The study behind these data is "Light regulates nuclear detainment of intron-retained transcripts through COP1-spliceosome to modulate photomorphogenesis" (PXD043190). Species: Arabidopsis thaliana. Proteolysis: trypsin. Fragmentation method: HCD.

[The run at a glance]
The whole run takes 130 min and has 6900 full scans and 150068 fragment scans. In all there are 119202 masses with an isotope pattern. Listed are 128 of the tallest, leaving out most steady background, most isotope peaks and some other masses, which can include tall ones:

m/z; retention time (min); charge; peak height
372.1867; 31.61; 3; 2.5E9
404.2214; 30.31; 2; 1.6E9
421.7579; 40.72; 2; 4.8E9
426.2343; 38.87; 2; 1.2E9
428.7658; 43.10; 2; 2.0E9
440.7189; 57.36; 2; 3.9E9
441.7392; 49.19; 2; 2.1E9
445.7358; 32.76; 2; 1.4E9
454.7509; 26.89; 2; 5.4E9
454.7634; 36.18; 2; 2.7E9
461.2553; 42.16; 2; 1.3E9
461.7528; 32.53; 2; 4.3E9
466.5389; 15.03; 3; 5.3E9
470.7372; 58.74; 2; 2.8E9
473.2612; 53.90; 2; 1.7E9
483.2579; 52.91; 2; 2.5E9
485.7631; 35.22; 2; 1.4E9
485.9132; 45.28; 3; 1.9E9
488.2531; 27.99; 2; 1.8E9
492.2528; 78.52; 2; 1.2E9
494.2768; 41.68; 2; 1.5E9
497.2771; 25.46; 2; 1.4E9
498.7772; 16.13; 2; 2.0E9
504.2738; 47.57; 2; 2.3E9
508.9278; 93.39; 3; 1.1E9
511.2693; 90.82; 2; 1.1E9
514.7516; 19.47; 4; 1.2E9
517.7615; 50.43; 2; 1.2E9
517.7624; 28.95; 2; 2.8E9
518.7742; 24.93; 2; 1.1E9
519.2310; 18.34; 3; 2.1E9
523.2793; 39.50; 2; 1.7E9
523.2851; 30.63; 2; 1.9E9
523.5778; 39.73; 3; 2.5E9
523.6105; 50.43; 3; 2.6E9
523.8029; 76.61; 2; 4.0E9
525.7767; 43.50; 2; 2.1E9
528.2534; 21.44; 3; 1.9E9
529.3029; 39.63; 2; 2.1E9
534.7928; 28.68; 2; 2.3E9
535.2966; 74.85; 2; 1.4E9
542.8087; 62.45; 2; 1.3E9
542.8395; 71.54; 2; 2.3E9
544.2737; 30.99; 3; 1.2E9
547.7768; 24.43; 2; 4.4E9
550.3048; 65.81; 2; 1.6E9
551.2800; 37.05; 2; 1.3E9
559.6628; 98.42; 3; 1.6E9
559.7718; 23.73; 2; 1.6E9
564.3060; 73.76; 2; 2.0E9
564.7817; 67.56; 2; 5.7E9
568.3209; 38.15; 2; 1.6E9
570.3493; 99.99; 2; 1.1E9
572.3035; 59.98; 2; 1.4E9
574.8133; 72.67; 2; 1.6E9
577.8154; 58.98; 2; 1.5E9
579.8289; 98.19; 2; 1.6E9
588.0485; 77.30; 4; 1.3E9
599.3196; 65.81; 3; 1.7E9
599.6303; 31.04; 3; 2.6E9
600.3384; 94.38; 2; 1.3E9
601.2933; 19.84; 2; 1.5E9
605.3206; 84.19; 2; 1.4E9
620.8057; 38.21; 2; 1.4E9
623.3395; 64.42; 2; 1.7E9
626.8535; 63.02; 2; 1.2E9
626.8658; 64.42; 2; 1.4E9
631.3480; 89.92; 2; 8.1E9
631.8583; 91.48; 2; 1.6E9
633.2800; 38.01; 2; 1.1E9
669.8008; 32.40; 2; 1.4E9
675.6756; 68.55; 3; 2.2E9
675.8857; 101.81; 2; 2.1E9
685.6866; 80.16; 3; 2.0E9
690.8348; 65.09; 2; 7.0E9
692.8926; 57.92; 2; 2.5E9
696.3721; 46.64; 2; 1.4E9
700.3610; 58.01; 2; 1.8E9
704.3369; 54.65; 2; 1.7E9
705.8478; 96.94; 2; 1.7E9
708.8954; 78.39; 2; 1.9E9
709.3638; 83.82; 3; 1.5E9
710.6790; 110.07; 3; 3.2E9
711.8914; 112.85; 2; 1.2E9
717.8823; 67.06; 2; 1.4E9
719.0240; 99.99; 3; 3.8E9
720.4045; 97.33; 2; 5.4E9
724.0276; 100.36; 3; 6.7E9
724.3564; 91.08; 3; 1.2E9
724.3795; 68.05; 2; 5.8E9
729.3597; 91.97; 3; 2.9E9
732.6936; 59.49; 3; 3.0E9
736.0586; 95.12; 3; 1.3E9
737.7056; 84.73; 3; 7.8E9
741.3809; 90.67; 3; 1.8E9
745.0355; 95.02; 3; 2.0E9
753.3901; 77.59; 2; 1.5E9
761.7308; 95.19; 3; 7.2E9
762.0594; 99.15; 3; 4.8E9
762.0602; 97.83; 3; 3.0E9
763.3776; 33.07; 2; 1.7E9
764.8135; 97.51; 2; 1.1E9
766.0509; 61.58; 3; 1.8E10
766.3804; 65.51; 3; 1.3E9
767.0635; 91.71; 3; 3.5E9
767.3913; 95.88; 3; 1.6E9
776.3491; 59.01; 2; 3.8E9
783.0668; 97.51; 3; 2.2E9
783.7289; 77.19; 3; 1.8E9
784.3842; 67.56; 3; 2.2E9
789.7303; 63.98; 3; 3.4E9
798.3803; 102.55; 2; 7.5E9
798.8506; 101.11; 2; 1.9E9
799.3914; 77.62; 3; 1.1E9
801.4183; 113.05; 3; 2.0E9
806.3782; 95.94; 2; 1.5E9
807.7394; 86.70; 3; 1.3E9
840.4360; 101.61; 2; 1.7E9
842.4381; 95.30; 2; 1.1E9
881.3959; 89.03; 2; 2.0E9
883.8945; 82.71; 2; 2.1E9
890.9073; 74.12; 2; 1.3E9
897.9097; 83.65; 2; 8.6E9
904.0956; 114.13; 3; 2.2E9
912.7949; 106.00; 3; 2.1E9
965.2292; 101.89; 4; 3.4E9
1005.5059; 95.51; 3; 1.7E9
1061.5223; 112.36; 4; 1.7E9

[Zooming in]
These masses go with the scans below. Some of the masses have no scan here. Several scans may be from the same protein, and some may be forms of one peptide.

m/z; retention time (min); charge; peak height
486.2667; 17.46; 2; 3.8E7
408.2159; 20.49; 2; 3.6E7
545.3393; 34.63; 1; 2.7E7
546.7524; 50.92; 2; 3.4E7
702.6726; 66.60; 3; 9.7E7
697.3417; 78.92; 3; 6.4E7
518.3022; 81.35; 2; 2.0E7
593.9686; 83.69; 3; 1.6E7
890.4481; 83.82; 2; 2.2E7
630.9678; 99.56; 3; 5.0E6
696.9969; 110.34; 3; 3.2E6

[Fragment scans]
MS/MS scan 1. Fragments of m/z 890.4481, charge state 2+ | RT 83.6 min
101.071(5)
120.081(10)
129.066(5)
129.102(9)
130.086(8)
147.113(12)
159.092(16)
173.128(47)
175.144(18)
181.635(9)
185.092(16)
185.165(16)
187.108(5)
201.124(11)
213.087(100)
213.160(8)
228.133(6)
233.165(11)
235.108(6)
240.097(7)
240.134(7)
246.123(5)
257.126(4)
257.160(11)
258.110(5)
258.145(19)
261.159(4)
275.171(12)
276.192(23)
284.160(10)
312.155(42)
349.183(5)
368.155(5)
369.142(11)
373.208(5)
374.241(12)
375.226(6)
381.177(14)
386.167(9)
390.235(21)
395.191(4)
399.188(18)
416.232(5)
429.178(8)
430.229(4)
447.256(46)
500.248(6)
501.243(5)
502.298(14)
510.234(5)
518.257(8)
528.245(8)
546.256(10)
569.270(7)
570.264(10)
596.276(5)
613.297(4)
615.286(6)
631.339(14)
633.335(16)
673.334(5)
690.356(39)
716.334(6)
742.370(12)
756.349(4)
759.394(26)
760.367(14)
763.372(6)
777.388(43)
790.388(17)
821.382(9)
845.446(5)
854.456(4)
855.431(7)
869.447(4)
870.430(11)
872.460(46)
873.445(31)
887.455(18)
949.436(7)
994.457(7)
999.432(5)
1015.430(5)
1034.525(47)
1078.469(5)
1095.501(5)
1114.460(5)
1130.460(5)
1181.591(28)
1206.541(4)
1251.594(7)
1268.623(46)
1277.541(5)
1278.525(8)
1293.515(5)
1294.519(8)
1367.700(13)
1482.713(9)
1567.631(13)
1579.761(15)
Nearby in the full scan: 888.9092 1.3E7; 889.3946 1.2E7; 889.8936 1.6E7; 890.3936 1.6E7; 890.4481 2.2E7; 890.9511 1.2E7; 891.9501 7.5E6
Peptide call: TVPDVSFFQQEQVQK
Probability: 99%
From: hypothetical protein (At2g30710, A0A178VNP5)
Fragment assignments: y1 = 147.113; y2 = 275.171; y3 = 374.241; y4 = 502.298; y5 = 631.339; y6 = 759.394; y7 = 887.455; y8 = 1034.525; y9 = 1181.591; y10 = 1268.623; y11 = 1367.700; y12 = 1482.713; y13 = 1579.761; y13^2+ = 790.388; b2 = 201.124; y1-H2O = 129.102; y1-NH3 = 130.086; y2-H2O = 257.160; y2-NH3 = 258.145; y6-NH3 = 742.370; y7-H2O = 869.447; y7-NH3 = 870.430; y10-NH3 = 1251.594; b4-H2O = 395.191; a2 = 173.128; int VPD = 312.155; int QQE-H2O = 368.155; int QQE = 386.167; int PDVS = 399.188; int SFFQ = 510.234; int PDVSF = 546.256; imm(Q) = 101.071; imm(F) = 120.081

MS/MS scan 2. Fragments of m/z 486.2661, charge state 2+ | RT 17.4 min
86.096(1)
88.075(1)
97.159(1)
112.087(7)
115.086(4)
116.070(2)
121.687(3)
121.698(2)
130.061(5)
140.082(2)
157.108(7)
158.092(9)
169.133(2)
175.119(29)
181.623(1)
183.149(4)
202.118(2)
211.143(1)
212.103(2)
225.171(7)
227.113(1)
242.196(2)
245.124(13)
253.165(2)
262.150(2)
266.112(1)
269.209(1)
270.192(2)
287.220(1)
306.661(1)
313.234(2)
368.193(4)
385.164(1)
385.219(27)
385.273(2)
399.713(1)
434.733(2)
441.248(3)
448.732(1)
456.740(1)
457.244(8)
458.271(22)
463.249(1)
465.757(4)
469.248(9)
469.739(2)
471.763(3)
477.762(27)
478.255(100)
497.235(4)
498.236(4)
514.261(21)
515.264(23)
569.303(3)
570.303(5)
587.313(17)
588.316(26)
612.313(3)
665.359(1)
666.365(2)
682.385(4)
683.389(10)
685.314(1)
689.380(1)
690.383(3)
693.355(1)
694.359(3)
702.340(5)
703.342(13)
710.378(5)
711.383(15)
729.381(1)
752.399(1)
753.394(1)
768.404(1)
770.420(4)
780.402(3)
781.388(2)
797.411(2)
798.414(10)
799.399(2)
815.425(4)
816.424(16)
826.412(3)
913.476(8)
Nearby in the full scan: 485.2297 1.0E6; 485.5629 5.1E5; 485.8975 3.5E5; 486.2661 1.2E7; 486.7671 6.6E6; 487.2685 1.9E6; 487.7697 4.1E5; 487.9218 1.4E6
Peptide call: RIDEPVSR
Probability: 99%
From: hypothetical protein (At2g30710, A0A178VNP5)
Fragment assignments: y1 = 175.119; y2 = 262.150; y4 = 458.271; y5 = 587.313; y6 = 702.340; y7 = 815.425; b2 = 270.192; b3 = 385.219; b4 = 514.261; b6 = 710.378; b7 = 797.411; y1-H2O = 157.108; y1-NH3 = 158.092; y2-NH3 = 245.124; y4-NH3 = 441.248; y5-H2O = 569.303; y6-NH3 = 685.314; b2-NH3 = 253.165; b3-NH3 = 368.193; b4-NH3 = 497.235; b6-NH3 = 693.355; a2 = 242.196; a6 = 682.385; imm(L/I) = 86.096; imm(R-NH3) = 112.087

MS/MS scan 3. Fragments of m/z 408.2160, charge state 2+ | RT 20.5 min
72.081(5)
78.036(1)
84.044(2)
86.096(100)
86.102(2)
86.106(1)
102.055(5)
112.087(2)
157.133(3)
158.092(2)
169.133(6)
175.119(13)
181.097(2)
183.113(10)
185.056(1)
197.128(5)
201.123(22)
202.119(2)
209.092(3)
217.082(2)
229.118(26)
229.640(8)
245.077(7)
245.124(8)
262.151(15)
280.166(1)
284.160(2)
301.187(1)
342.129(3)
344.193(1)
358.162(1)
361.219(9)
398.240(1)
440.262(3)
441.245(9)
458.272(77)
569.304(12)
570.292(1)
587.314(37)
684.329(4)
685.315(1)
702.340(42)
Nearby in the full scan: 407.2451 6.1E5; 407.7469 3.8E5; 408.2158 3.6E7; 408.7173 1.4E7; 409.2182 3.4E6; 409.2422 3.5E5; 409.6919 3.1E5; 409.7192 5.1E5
Against scan 2, the neutral mass is about 156.10 Da lighter. The peaks in common include that scan's y1, y2, y4, y5 and y6. Moved by the same mass: scan 2's b3 to 229.118 (b2 here), b4 to 358.162 (b3 here).
Peptide call: IDEPVSR
Probability: 99%
From: hypothetical protein (At2g30710, A0A178VNP5)
Fragment assignments: y1 = 175.119; y2 = 262.151; y3 = 361.219; y4 = 458.272; y4^2+ = 229.640; y5 = 587.314; y6 = 702.340; b2 = 229.118; b3 = 358.162; y1-NH3 = 158.092; y2-NH3 = 245.124; y3-NH3 = 344.193; y4-H2O = 440.262; y4-NH3 = 441.245; y5-H2O = 569.304; y5-NH3 = 570.292; y6-H2O = 684.329; y6-NH3 = 685.315; a2 = 201.123; int PV-CO = 169.133; int PV = 197.128; int DE-CO = 217.082; int DE = 245.077; int PVS = 284.160; int DEP = 342.129; imm(V) = 72.081; imm(E-H2O) = 84.044; imm(L/I) = 86.096; imm(E) = 102.055; imm(R-NH3) = 112.087

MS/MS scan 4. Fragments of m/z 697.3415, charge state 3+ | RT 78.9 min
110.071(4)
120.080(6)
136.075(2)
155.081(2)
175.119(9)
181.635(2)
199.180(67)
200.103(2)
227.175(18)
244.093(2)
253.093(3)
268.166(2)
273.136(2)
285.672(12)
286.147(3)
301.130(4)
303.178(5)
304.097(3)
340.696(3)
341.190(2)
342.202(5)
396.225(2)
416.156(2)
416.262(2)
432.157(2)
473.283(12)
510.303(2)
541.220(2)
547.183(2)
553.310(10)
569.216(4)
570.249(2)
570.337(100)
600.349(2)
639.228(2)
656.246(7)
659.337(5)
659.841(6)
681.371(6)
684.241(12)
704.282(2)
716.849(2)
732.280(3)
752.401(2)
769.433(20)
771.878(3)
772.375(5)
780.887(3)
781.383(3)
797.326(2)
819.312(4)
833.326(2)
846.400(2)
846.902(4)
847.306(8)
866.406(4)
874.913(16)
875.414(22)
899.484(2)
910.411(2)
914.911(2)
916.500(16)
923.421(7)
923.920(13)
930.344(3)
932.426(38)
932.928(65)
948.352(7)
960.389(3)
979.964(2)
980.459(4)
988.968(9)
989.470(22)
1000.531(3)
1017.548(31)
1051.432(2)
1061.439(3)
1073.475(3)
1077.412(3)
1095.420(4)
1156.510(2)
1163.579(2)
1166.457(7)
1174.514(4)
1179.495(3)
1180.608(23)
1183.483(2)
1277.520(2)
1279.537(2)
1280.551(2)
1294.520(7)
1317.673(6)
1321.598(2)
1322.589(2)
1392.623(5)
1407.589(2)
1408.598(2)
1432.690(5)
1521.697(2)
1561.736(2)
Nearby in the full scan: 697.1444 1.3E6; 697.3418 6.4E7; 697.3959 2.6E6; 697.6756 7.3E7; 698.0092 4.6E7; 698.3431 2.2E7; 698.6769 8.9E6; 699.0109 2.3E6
Peptide call: LLDGMQDHYTFAQPGIQR
Probability: 99%
From: hypothetical protein (At2g30710, A0A178VNP5)
Fragment assignments: y1 = 175.119; y2 = 303.178; y3 = 416.262; y4 = 473.283; y5 = 570.337; y5^2+ = 285.672; y7 = 769.433; y8 = 916.500; y9 = 1017.548; y10 = 1180.608; y11 = 1317.673; y11^2+ = 659.337; y12 = 1432.690; y12^2+ = 716.849; y13^2+ = 780.887; y14^2+ = 846.400; y15^2+ = 874.913; y16^2+ = 932.426; y17^2+ = 988.968; b2 = 227.175; b3 = 342.202; b8 = 910.411; b9 = 1073.475; b10 = 1174.514; b11 = 1321.598; b12 = 1392.623; y2-NH3 = 286.147; y5-NH3 = 553.310; y6-NH3 = 681.371; y6-NH3^2+ = 341.190; y7-NH3 = 752.401; y8-NH3 = 899.484; y9-NH3 = 1000.531; y10-NH3 = 1163.579; y13-H2O^2+ = 771.878; y13-NH3^2+ = 772.375; y15-NH3^2+ = 866.406; y16-H2O^2+ = 923.421; y16-NH3^2+ = 923.920; y17-H2O^2+ = 979.964; y17-NH3^2+ = 980.459; b10-H2O = 1156.510; a2 = 199.180; int PG = 155.081; int AQ = 200.103; int QD = 244.093; int DH = 253.093; int PGI = 268.166; int HY-CO = 273.136; int HY = 301.130; int DGM = 304.097; int QPGI = 396.225; int DHY = 416.156; int DGMQ = 432.157; imm(H) = 110.071; imm(F) = 120.080; imm(Y) = 136.075; y11^2+ isotope = 659.841; y13^2+ isotope = 781.383; y14^2+ isotope = 846.902; y15^2+ isotope = 875.414; y16^2+ isotope = 932.928

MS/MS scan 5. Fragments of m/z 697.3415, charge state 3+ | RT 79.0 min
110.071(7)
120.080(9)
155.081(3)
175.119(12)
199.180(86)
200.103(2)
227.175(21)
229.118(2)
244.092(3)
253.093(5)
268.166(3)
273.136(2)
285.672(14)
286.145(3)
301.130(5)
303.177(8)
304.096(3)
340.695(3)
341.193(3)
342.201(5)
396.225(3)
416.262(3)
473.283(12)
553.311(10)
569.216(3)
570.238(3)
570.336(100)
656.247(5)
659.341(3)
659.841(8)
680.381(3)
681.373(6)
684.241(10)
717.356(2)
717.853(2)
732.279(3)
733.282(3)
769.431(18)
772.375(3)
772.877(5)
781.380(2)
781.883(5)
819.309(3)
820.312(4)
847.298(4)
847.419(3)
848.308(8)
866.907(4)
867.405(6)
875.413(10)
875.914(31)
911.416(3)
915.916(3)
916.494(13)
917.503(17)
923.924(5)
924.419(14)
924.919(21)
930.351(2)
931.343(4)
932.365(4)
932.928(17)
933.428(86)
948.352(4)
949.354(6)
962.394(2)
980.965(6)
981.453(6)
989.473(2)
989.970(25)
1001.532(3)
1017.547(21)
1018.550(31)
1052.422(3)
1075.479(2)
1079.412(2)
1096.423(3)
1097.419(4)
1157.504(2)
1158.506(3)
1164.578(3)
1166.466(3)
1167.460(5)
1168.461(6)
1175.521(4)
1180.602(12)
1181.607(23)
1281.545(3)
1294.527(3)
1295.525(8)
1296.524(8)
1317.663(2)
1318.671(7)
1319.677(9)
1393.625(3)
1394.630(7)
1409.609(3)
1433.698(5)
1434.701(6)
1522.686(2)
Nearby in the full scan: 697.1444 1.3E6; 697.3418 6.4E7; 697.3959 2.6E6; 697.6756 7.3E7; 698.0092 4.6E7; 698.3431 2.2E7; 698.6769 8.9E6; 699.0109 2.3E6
Same precursor as scan 4 and at about the same time. Shared peaks include scan 4's y5, y5^2+, y7, y8, y9, y10, y11 and y11^2+.
Peptide call: LLDGMQDHYTFAQPGIQR
Probability: 99%
From: hypothetical protein (At2g30710, A0A178VNP5)
Fragment assignments: y1 = 175.119; y2 = 303.177; y3 = 416.262; y4 = 473.283; y5 = 570.336; y5^2+ = 285.672; y7 = 769.431; y8 = 916.494; y9 = 1017.547; y10 = 1180.602; y11 = 1317.663; y11^2+ = 659.341; b2 = 227.175; b3 = 342.201; y5-NH3 = 553.311; y6-NH3 = 681.373; a2 = 199.180; int PG = 155.081; int AQ = 200.103; int LD = 229.118; int QD = 244.092; int DH = 253.093; int PGI = 268.166; int HY-CO = 273.136; int HY = 301.130; int DGM = 304.096; int QPGI = 396.225; imm(H) = 110.071; imm(F) = 120.080

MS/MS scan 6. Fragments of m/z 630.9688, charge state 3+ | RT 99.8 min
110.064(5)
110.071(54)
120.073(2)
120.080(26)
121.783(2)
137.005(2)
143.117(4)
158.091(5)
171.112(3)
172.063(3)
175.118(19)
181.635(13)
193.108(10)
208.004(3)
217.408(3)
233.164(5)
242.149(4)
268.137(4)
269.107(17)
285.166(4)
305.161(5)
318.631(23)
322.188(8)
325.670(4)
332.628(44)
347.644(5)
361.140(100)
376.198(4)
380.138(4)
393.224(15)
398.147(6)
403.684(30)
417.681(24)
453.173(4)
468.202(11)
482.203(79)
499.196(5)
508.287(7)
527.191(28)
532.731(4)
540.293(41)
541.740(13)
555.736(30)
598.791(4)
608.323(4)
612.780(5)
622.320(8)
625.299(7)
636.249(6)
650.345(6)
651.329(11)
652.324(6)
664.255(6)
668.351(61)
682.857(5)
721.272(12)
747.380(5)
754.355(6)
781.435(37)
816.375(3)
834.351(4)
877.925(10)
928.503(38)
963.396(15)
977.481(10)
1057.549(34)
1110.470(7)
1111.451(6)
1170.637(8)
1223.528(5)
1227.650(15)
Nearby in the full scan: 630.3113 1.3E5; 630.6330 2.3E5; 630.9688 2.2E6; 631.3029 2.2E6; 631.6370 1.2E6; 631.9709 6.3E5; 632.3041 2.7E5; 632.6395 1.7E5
Peptide call: HMEEHGLEFLQFAFR
Probability: 99%
From: hypothetical protein (At2g30710, A0A178VNP5)
Fragment assignments: y1 = 175.118; y2 = 322.188; y3 = 393.224; y4 = 540.293; y5 = 668.351; y6 = 781.435; y7 = 928.503; y8 = 1057.549; y9 = 1170.637; y10 = 1227.650; y11^2+ = 682.857; y12^2+ = 747.380; b2 = 269.107; b3 = 398.147; b4 = 527.191; b5 = 664.255; b5^2+ = 332.628; b6 = 721.272; b6^2+ = 361.140; b7 = 834.351; b7^2+ = 417.681; b8 = 963.396; b8^2+ = 482.203; b9 = 1110.470; b9^2+ = 555.736; y1-NH3 = 158.091; y2-NH3 = 305.161; y3-NH3 = 376.198; y5-NH3 = 651.329; b3-H2O = 380.138; a4 = 499.196; parent-NH3^3+ = 625.299; int GL-CO = 143.117; int GL = 171.112; int LQ = 242.149; int EEHG = 453.173; imm(H) = 110.071; imm(F) = 120.080

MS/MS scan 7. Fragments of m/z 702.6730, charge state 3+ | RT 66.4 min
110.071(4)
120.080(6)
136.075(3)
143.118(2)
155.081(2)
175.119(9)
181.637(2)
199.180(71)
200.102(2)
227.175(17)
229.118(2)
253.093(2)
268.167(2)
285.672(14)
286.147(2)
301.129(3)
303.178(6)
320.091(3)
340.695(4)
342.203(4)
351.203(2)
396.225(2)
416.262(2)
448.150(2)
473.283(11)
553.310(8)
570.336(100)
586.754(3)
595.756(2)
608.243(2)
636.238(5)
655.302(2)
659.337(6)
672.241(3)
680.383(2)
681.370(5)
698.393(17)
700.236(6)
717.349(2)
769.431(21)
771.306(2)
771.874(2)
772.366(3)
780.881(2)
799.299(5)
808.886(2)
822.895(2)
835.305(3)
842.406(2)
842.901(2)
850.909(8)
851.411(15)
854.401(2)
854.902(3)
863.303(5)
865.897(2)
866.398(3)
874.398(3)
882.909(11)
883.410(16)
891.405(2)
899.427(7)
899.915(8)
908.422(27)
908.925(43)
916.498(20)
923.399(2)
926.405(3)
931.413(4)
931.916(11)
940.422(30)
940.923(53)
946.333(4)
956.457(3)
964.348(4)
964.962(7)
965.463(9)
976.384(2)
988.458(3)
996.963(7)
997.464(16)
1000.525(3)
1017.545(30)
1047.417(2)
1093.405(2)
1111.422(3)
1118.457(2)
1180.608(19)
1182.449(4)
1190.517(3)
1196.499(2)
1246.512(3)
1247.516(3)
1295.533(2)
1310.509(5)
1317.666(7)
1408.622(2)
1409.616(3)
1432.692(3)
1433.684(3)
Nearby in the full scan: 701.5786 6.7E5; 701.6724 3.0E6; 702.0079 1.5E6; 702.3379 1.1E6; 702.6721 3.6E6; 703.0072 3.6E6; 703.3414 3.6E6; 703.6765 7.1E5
Against scan 4, the neutral mass is about 15.99 Da heavier. Shared peaks include scan 4's y7, y8, y9, y10, y11, y11^2+, y12 and y13^2+. Shifted by that mass, divided by the ion's charge: scan 4's b8 to 926.405, b10 to 1190.517, b12 to 1408.622, y14^2+ to 854.401, y15^2+ to 882.909.
Peptide call: LLDGM[+15.9949]QDHYTFAQPGIQR
Probability: 99%
From: hypothetical protein (At2g30710, A0A178VNP5)
Fragment assignments: y1 = 175.119; y2 = 303.178; y3 = 416.262; y4 = 473.283; y5 = 570.336; y5^2+ = 285.672; y6 = 698.393; y7 = 769.431; y8 = 916.498; y9 = 1017.545; y10 = 1180.608; y11 = 1317.666; y11^2+ = 659.337; y12 = 1432.692; y13^2+ = 780.881; y14^2+ = 854.401; y15^2+ = 882.909; y16^2+ = 940.422; y17^2+ = 996.963; b2 = 227.175; b3 = 342.203; b8 = 926.405; b10 = 1190.517; b10^2+ = 595.756; b12 = 1408.622; y2-NH3 = 286.147; y5-NH3 = 553.310; y6-NH3 = 681.370; y9-NH3 = 1000.525; y13-H2O^2+ = 771.874; y13-NH3^2+ = 772.366; y15-CH4SO^2+ = 850.909; y15-NH3^2+ = 874.398; y16-CH4SO^2+ = 908.422; y16-H2O^2+ = 931.413; y16-NH3^2+ = 931.916; y17-CH4SO^2+ = 964.962; y17-NH3^2+ = 988.458; b10-H2O^2+ = 586.754; a2 = 199.180; int PG = 155.081; int AQ = 200.102; int LD = 229.118; int DH = 253.093; int PGI = 268.167; int HY = 301.129; int DGM[+15.9949] = 320.091; int QPGI = 396.225; int DGM[+15.9949]Q = 448.150; imm(H) = 110.071; imm(F) = 120.080; imm(Y) = 136.075; y15-CH4SO^2+ isotope = 851.411; y14^2+ isotope = 854.902; y15^2+ isotope = 883.410; y16-CH4SO^2+ isotope = 908.925; y16^2+ isotope = 940.923; y17-CH4SO^2+ isotope = 965.463; b12 isotope = 1409.616; y12 isotope = 1433.684

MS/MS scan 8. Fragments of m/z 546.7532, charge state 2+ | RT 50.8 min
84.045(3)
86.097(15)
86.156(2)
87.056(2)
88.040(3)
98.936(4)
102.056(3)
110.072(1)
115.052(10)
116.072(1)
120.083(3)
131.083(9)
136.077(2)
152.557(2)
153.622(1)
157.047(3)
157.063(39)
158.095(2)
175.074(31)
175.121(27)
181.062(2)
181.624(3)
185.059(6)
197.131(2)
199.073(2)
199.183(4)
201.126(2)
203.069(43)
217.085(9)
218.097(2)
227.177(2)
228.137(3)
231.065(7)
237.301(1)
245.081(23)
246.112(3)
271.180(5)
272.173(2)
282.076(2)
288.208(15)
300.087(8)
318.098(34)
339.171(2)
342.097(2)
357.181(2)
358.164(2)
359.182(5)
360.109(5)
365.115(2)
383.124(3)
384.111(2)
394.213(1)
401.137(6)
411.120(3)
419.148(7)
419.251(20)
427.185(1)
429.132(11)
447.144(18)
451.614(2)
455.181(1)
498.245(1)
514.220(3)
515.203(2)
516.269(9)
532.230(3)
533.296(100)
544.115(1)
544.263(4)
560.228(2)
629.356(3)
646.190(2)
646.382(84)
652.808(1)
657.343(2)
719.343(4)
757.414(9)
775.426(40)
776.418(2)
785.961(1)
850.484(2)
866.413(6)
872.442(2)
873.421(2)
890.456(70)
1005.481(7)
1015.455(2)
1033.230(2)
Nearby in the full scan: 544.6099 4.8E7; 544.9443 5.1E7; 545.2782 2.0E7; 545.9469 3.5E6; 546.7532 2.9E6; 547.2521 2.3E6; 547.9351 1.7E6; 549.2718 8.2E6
Peptide call: SDDEINMLR
Probability: 99%
From: hypothetical protein (At2g30710, A0A178VNP5)
Fragment assignments: y1 = 175.121; y2 = 288.208; y3 = 419.251; y4 = 533.296; y5 = 646.382; y6 = 775.426; y7 = 890.456; y8 = 1005.481; b2 = 203.069; b3 = 318.098; b4 = 447.144; b5 = 560.228; y1-NH3 = 158.095; y2-NH3 = 271.180; y4-NH3 = 516.269; y5-NH3 = 629.356; y6-H2O = 757.414; y7-H2O = 872.442; y7-NH3 = 873.421; b2-H2O = 185.059; b3-H2O = 300.087; b4-H2O = 429.132; a2 = 175.074; a4 = 419.148; a5 = 532.230; int DE-CO = 217.085; int IN = 228.137; int DD = 231.065; int DE = 245.081; int EIN-H2O = 339.171; int DDE-H2O = 342.097; int EIN = 357.181; int DEI = 358.164; int INM = 359.182; int DDE = 360.109; imm(E-H2O) = 84.045; imm(L/I) = 86.097; imm(N) = 87.056; imm(D) = 88.040; imm(E) = 102.056

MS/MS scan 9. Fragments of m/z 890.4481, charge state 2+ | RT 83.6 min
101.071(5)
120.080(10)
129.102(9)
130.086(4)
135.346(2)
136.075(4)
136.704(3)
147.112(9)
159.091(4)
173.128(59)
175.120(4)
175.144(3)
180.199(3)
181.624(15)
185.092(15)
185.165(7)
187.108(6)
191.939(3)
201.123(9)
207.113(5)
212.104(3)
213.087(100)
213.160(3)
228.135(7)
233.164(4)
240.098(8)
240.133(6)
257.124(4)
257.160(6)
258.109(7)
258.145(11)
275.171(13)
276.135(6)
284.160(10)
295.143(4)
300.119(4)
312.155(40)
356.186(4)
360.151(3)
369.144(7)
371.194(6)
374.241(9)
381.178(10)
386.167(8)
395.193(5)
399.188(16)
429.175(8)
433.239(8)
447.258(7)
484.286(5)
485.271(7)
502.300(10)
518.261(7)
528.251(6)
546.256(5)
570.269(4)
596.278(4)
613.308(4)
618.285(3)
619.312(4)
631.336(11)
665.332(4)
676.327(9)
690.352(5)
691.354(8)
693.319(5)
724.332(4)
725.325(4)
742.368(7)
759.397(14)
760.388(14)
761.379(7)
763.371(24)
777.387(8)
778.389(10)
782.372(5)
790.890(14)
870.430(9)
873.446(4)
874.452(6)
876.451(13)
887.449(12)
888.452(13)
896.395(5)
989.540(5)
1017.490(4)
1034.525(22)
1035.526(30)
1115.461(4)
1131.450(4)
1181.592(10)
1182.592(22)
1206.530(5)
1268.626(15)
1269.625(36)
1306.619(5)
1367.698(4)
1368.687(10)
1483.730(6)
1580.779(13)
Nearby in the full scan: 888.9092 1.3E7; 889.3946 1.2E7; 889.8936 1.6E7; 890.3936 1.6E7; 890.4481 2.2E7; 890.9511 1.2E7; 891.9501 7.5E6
Same precursor as scan 1 and at about the same time. The peaks in common include that scan's y4, y5, y6, y7, y8, y9, y10 and y11.
Peptide call: TVPDVSFFQQEQVQK
Probability: 99%
From: hypothetical protein (At2g30710, A0A178VNP5)
Fragment assignments: y1 = 147.112; y2 = 275.171; y3 = 374.241; y4 = 502.300; y5 = 631.336; y6 = 759.397; y7 = 887.449; y8 = 1034.525; y9 = 1181.592; y10 = 1268.626; y11 = 1367.698; b2 = 201.123; y1-H2O = 129.102; y1-NH3 = 130.086; y2-H2O = 257.160; y2-NH3 = 258.145; y4-H2O = 484.286; y4-NH3 = 485.271; y6-NH3 = 742.368; y7-NH3 = 870.430; y8-NH3 = 1017.490; b4-H2O = 395.193; a2 = 173.128; int VPD = 312.155; int QQE = 386.167; int PDVS = 399.188; int PDVSF = 546.256; int PDVSFF = 693.319; imm(Q) = 101.071; imm(F) = 120.080; y7 isotope = 888.452

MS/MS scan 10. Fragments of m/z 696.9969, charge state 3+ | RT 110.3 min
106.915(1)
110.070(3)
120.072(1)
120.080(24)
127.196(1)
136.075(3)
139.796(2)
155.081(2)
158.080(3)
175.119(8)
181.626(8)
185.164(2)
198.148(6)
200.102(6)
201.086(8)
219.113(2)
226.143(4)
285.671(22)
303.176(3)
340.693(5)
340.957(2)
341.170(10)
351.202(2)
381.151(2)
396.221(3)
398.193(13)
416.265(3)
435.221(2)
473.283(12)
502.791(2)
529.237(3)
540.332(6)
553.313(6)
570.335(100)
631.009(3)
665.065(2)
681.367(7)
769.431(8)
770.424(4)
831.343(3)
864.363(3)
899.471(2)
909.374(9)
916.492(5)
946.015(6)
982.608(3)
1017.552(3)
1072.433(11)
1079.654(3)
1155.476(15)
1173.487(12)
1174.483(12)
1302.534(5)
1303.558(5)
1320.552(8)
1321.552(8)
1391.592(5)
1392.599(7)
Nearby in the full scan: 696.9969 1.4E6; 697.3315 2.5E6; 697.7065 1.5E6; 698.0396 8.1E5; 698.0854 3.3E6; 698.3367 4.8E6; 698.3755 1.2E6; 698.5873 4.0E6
Compared with scan 7, this peptide measures about 17.03 Da lighter. Shared peaks include scan 7's y2, y3, y4, y5, y5^2+, y7, y8 and y9. Shifted by that mass: scan 7's b8 to 909.374, b10 to 1173.487, b12 to 1391.592.
Peptide call: LLDGM[+15.9949]Q[-17.0265]DHYTFAQPGIQR
Probability: 60%
Other possibilities: something else (confidence 40%)
From: hypothetical protein (At2g30710, A0A178VNP5), if the peptide is right
Fragment assignments: y1 = 175.119; y2 = 303.176; y3 = 416.265; y4 = 473.283; y5 = 570.335; y5^2+ = 285.671; y7 = 769.431; y8 = 916.492; y9 = 1017.552; b8 = 909.374; b9 = 1072.433; b10 = 1173.487; b11 = 1320.552; b12 = 1391.592; y5-NH3 = 553.313; y6-NH3 = 681.367; y8-NH3 = 899.471; b10-H2O = 1155.476; b11-H2O = 1302.534; int PG = 155.081; int AQ = 200.102; int FA = 219.113; int QPGI = 396.221; imm(H) = 110.070; imm(F) = 120.080; imm(Y) = 136.075; b10 isotope = 1174.483; b11 isotope = 1321.552; b12 isotope = 1392.599

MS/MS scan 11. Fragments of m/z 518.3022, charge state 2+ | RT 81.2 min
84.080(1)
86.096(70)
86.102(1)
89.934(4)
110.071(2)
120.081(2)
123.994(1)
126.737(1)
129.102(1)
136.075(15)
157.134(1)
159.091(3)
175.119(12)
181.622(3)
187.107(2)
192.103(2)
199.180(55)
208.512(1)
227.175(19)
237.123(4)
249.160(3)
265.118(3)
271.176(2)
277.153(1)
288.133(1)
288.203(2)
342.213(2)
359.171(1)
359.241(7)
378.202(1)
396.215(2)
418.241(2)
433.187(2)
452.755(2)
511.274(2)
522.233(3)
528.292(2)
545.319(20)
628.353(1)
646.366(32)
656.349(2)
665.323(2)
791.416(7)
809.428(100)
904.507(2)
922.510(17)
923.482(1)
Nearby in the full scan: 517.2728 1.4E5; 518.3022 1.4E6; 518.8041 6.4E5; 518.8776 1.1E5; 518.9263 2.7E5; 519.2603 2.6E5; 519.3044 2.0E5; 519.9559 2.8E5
Peptide call: ILYTWAIR
Probability: 99%
From: hypothetical protein (At2g30710, A0A178VNP5)
Fragment assignments: y1 = 175.119; y2 = 288.203; y3 = 359.241; y4 = 545.319; y5 = 646.366; y6 = 809.428; y7 = 922.510; b2 = 227.175; y2-NH3 = 271.176; y3-NH3 = 342.213; y4-NH3 = 528.292; y5-H2O = 628.353; y6-H2O = 791.416; y6-H2O^2+ = 396.215; y7-H2O = 904.507; y7-H2O^2+ = 452.755; a2 = 199.180; int YT-CO = 237.123; int LY-CO = 249.160; int YT = 265.118; int LY = 277.153; int TW = 288.133; int TWA = 359.171; int LYT = 378.202; int YTWA = 522.233; imm(L/I) = 86.096; imm(Y) = 136.075; imm(W) = 159.091

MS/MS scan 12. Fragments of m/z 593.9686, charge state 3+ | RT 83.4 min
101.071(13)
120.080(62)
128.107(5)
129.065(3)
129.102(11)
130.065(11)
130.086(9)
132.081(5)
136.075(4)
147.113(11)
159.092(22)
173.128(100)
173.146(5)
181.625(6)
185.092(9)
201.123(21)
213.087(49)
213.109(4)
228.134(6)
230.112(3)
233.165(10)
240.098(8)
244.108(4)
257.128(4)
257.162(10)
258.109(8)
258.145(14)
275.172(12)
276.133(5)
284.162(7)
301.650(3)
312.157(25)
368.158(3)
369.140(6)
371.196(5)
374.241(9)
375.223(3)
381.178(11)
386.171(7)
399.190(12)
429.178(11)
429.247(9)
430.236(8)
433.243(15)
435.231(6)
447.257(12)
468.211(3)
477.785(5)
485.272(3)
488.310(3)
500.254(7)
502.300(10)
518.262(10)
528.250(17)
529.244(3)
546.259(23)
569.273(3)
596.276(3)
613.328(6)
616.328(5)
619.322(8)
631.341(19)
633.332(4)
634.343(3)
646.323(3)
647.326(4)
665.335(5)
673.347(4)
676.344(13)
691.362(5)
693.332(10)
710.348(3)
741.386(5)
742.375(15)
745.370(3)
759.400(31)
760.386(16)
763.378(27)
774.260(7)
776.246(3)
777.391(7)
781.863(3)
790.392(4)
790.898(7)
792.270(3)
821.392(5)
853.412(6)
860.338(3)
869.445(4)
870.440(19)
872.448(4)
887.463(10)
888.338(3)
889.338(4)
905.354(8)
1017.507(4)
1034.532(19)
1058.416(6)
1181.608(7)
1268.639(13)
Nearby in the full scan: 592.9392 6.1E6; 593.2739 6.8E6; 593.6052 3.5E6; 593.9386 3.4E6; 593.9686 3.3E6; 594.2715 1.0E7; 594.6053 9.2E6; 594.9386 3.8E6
Same neutral mass as scan 1, in a different charge state and at about the same time. Recurring here: scan 1's y4, y5, y6, y7, y8, y9, y10 and y13^2+.
Peptide call: TVPDVSFFQQEQVQK
Probability: 99%
From: hypothetical protein (At2g30710, A0A178VNP5)
Fragment assignments: y1 = 147.113; y2 = 275.172; y3 = 374.241; y4 = 502.300; y5 = 631.341; y6 = 759.400; y7 = 887.463; y8 = 1034.532; y9 = 1181.608; y10 = 1268.639; y13^2+ = 790.392; b2 = 201.123; y1-H2O = 129.102; y1-NH3 = 130.086; y2-H2O = 257.162; y2-NH3 = 258.145; y4-NH3 = 485.272; y5-H2O = 613.328; y6-H2O = 741.386; y6-NH3 = 742.375; y6-H2O^2+ = 371.196; y7-H2O = 869.445; y7-NH3 = 870.440; y7-H2O^2+ = 435.231; y8-NH3 = 1017.507; a2 = 173.128; int PD-CO = 185.092; int PD = 213.087; int QV = 228.134; int QE-CO = 230.112; int QE-H2O = 240.098; int QE = 258.109; int FQ = 276.133; int VPD = 312.157; int QQE-H2O = 368.158; int QQE = 386.171; int PDVS = 399.190; int PDVSF = 546.259; imm(Q) = 101.071; imm(F) = 120.080; y13^2+ isotope = 790.898
Likely co-fragmented peptide: FIEQQVTNSGWIVEK/3 at m/z 593.31, with y3 = 375.223; y4 = 488.310; b4 = 518.262; b5 = 646.323

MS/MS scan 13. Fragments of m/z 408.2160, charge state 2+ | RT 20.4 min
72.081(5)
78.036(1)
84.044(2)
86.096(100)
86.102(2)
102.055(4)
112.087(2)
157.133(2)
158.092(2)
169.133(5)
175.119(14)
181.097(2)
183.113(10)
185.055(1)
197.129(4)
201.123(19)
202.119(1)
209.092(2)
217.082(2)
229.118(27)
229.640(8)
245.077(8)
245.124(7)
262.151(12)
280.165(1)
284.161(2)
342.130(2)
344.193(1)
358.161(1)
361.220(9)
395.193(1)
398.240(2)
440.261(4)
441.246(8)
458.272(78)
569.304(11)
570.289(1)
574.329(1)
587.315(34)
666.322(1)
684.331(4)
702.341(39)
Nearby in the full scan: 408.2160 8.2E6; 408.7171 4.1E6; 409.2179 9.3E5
The same precursor as scan 3 and at about the same time. Recurring here: that scan's b3, y1, y2, y3, y4, y4^2+, y5 and y6.
Peptide call: IDEPVSR
Probability: 99%
From: hypothetical protein (At2g30710, A0A178VNP5)
Fragment assignments: y1 = 175.119; y2 = 262.151; y3 = 361.220; y4 = 458.272; y4^2+ = 229.640; y5 = 587.315; y6 = 702.341; b2 = 229.118; b3 = 358.161; y1-NH3 = 158.092; y2-NH3 = 245.124; y3-NH3 = 344.193; y4-H2O = 440.261; y4-NH3 = 441.246; y5-H2O = 569.304; y5-NH3 = 570.289; y6-H2O = 684.331; a2 = 201.123; int PV-CO = 169.133; int PV = 197.129; int DE-CO = 217.082; int DE = 245.077; int PVS = 284.161; int DEP = 342.130; imm(V) = 72.081; imm(E-H2O) = 84.044; imm(L/I) = 86.096; imm(E) = 102.055; imm(R-NH3) = 112.087

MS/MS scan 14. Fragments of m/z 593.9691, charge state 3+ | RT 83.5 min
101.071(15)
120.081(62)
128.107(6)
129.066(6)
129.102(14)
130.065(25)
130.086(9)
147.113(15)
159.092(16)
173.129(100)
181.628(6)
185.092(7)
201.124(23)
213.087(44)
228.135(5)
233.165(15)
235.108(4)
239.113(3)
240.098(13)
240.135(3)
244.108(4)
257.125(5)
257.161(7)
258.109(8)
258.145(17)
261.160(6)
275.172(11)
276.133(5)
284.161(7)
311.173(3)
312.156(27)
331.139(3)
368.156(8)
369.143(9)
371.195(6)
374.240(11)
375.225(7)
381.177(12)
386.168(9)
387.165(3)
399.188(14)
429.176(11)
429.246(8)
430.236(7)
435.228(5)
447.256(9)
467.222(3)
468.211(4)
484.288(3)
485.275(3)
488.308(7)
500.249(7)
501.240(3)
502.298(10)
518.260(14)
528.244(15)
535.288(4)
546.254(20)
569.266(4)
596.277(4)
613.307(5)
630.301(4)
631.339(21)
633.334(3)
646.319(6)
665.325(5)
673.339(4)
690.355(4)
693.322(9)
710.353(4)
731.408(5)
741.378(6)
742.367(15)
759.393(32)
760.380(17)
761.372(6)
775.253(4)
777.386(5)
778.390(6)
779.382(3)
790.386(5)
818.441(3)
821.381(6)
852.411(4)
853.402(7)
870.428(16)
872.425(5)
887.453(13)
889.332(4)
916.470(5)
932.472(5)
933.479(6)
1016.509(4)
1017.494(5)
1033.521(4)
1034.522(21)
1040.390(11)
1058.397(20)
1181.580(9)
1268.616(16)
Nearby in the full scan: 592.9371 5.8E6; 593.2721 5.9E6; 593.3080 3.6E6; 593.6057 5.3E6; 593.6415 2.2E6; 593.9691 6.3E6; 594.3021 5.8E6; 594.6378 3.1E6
The same precursor as scan 12 and at about the same time. Shared peaks include scan 12's y3, y4, y5, y6, y7, y8, y10 and y13^2+.
Peptide call: TVPDVSFFQQEQVQK
Probability: 99%
From: hypothetical protein (At2g30710, A0A178VNP5)
Fragment assignments: y1 = 147.113; y2 = 275.172; y3 = 374.240; y4 = 502.298; y5 = 631.339; y6 = 759.393; y7 = 887.453; y8 = 1034.522; y9 = 1181.580; y10 = 1268.616; y13^2+ = 790.386; b2 = 201.124; y1-H2O = 129.102; y1-NH3 = 130.086; y2-H2O = 257.161; y2-NH3 = 258.145; y4-H2O = 484.288; y4-NH3 = 485.275; y6-H2O = 741.378; y6-NH3 = 742.367; y6-H2O^2+ = 371.195; y7-NH3 = 870.428; y7-H2O^2+ = 435.228; y8-H2O = 1016.509; y8-NH3 = 1017.494; a2 = 173.129; int PD-CO = 185.092; int PD = 213.087; int QV = 228.135; int SF = 235.108; int QE-H2O = 240.098; int QQ = 257.125; int QE = 258.109; int FQ = 276.133; int VPD = 312.156; int QQE-H2O = 368.156; int QQE = 386.168; int PDVS = 399.188; int PDVSF = 546.254; int PDVSFF = 693.322; imm(Q) = 101.071; imm(F) = 120.081
Likely co-fragmented peptide: FIEQQVTNSGWIVEK/3 at m/z 593.31, with b2 = 261.160; y3 = 375.225; y4 = 488.308; b4 = 518.260; b5 = 646.319; y6 = 731.408; y7 = 818.441; y9 = 1033.521

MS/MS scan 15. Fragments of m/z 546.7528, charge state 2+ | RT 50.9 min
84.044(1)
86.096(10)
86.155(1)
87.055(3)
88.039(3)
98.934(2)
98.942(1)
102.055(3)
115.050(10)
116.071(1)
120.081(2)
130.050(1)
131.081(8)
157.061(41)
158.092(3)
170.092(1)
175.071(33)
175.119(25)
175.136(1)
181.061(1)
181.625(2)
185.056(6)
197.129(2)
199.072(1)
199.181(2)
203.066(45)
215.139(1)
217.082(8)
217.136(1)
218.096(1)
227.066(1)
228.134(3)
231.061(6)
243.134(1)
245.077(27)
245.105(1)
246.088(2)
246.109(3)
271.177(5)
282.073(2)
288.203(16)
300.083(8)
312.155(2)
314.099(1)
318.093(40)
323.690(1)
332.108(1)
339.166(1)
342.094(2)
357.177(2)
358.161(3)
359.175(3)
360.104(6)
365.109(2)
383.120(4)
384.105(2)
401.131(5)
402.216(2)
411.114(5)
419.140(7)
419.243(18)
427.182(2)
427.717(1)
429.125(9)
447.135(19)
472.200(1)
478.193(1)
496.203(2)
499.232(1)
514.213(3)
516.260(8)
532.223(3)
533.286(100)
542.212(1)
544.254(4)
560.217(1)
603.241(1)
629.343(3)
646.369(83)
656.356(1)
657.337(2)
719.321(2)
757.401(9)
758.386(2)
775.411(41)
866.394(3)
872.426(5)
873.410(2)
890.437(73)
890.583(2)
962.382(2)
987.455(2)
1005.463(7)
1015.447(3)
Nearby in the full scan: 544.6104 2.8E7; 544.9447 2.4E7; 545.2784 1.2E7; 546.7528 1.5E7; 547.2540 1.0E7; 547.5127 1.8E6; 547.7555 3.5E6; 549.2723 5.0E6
The same precursor as scan 8 and at about the same time. Shared peaks include scan 8's y1, y2, y3, y4, y5, y6, y7 and y8.
Peptide call: SDDEINMLR
Probability: 99%
From: hypothetical protein (At2g30710, A0A178VNP5)
Fragment assignments: y1 = 175.119; y2 = 288.203; y3 = 419.243; y4 = 533.286; y5 = 646.369; y5^2+ = 323.690; y6 = 775.411; y7 = 890.437; y8 = 1005.463; b2 = 203.066; b3 = 318.093; b4 = 447.135; b5 = 560.217; y1-NH3 = 158.092; y2-NH3 = 271.177; y3-NH3 = 402.216; y4-NH3 = 516.260; y5-NH3 = 629.343; y6-H2O = 757.401; y6-NH3 = 758.386; y7-H2O = 872.426; y7-NH3 = 873.410; y8-H2O = 987.455; b2-H2O = 185.056; b3-H2O = 300.083; b4-H2O = 429.125; b5-H2O = 542.212; a2 = 175.071; a4 = 419.140; a5 = 532.223; int EI-CO = 215.139; int DE-CO = 217.082; int DE-H2O = 227.066; int IN = 228.134; int DD = 231.061; int EI = 243.134; int DE = 245.077; int EIN-H2O = 339.166; int DDE-H2O = 342.094; int EIN = 357.177; int DEI = 358.161; int INM = 359.175; int DDE = 360.104; int DEIN = 472.200; imm(E-H2O) = 84.044; imm(L/I) = 86.096; imm(N) = 87.055; imm(D) = 88.039; imm(E) = 102.055

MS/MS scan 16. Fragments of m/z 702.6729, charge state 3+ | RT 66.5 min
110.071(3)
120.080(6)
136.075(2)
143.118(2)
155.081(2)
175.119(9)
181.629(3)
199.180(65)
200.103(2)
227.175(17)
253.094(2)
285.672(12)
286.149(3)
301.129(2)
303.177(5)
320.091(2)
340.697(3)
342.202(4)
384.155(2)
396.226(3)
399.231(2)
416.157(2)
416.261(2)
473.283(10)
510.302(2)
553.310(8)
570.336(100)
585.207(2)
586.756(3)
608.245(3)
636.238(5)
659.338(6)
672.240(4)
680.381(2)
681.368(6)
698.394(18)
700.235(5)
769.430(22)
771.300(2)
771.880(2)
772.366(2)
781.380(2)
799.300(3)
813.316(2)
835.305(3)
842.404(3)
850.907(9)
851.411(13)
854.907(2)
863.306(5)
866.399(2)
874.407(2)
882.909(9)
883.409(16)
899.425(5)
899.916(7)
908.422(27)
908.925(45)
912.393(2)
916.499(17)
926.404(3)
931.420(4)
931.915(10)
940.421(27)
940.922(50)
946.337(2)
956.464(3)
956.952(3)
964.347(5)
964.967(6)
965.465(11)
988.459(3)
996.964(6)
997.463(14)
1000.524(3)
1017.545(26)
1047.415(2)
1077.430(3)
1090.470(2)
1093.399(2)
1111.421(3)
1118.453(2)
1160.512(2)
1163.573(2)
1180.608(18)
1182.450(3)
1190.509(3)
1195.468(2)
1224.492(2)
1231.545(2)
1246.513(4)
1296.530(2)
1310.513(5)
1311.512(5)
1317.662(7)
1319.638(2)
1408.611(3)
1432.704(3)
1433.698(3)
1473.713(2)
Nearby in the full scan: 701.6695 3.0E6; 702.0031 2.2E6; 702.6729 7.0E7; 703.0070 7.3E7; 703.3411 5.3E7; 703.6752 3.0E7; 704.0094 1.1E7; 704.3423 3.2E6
The same precursor as scan 7 and at about the same time. Recurring here: that scan's y9, y10, y11, y11^2+, y12, y15^2+, y16^2+ and y17^2+.
Peptide call: LLDGM[+15.9949]QDHYTFAQPGIQR
Probability: 99%
From: hypothetical protein (At2g30710, A0A178VNP5)
Fragment assignments: y1 = 175.119; y2 = 303.177; y3 = 416.261; y4 = 473.283; y5 = 570.336; y5^2+ = 285.672; y6 = 698.394; y7 = 769.430; y8 = 916.499; y9 = 1017.545; y10 = 1180.608; y11 = 1317.662; y11^2+ = 659.338; y12 = 1432.704; y15^2+ = 882.909; y16^2+ = 940.421; y17^2+ = 996.964; b2 = 227.175; b3 = 342.202; b8 = 926.404; b10 = 1190.509; b12 = 1408.611; y2-NH3 = 286.149; y5-NH3 = 553.310; y6-NH3 = 681.368; y9-NH3 = 1000.524; y10-NH3 = 1163.573; y13-H2O^2+ = 771.880; y13-NH3^2+ = 772.366; y15-CH4SO^2+ = 850.907; y16-CH4SO^2+ = 908.422; y16-H2O^2+ = 931.420; y16-NH3^2+ = 931.915; y17-CH4SO^2+ = 964.967; y17-NH3^2+ = 988.459; b10-H2O^2+ = 586.756; a2 = 199.180; int PG = 155.081; int AQ = 200.103; int DH = 253.094; int HY = 301.129; int DGM[+15.9949] = 320.091; int QPGI = 396.226; int DHY = 416.157; imm(H) = 110.071; imm(F) = 120.080; imm(Y) = 136.075; y15-CH4SO^2+ isotope = 851.411; y15^2+ isotope = 883.409; y16-CH4SO^2+ isotope = 908.925; y16^2+ isotope = 940.922; y17-CH4SO^2+ isotope = 965.465; y17^2+ isotope = 997.463; y12 isotope = 1433.698

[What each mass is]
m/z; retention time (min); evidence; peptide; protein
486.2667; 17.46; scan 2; RIDEPVSR; hypothetical protein (A0A178VNP5)
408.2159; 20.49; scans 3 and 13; IDEPVSR; hypothetical protein (A0A178VNP5)
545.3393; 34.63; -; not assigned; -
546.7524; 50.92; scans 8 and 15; SDDEINMLR; hypothetical protein (A0A178VNP5)
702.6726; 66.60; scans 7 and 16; LLDGM[+15.9949]QDHYTFAQPGIQR; hypothetical protein (A0A178VNP5)
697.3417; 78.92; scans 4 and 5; LLDGMQDHYTFAQPGIQR; hypothetical protein (A0A178VNP5)
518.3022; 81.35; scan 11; ILYTWAIR; hypothetical protein (A0A178VNP5)
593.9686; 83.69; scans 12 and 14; TVPDVSFFQQEQVQK; hypothetical protein (A0A178VNP5)
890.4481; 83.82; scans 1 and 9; TVPDVSFFQQEQVQK; hypothetical protein (A0A178VNP5)
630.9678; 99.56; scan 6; HMEEHGLEFLQFAFR; hypothetical protein (A0A178VNP5)
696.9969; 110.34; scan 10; LLDGM[+15.9949]Q[-17.0265]DHYTFAQPGIQR (uncertain); hypothetical protein (A0A178VNP5), if the peptide is right

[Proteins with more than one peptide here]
- Scans 1, 2, 3, 4, 5, 6, 7, 8, 9, 11, 12, 13, 14, 15 and 16: 7 peptides of hypothetical protein (At2g30710, A0A178VNP5). These scans cover residues 194-202, 211-225, 230-237, 294-311 and 322-344 of its 440 residues. Scan 10 may belong here too.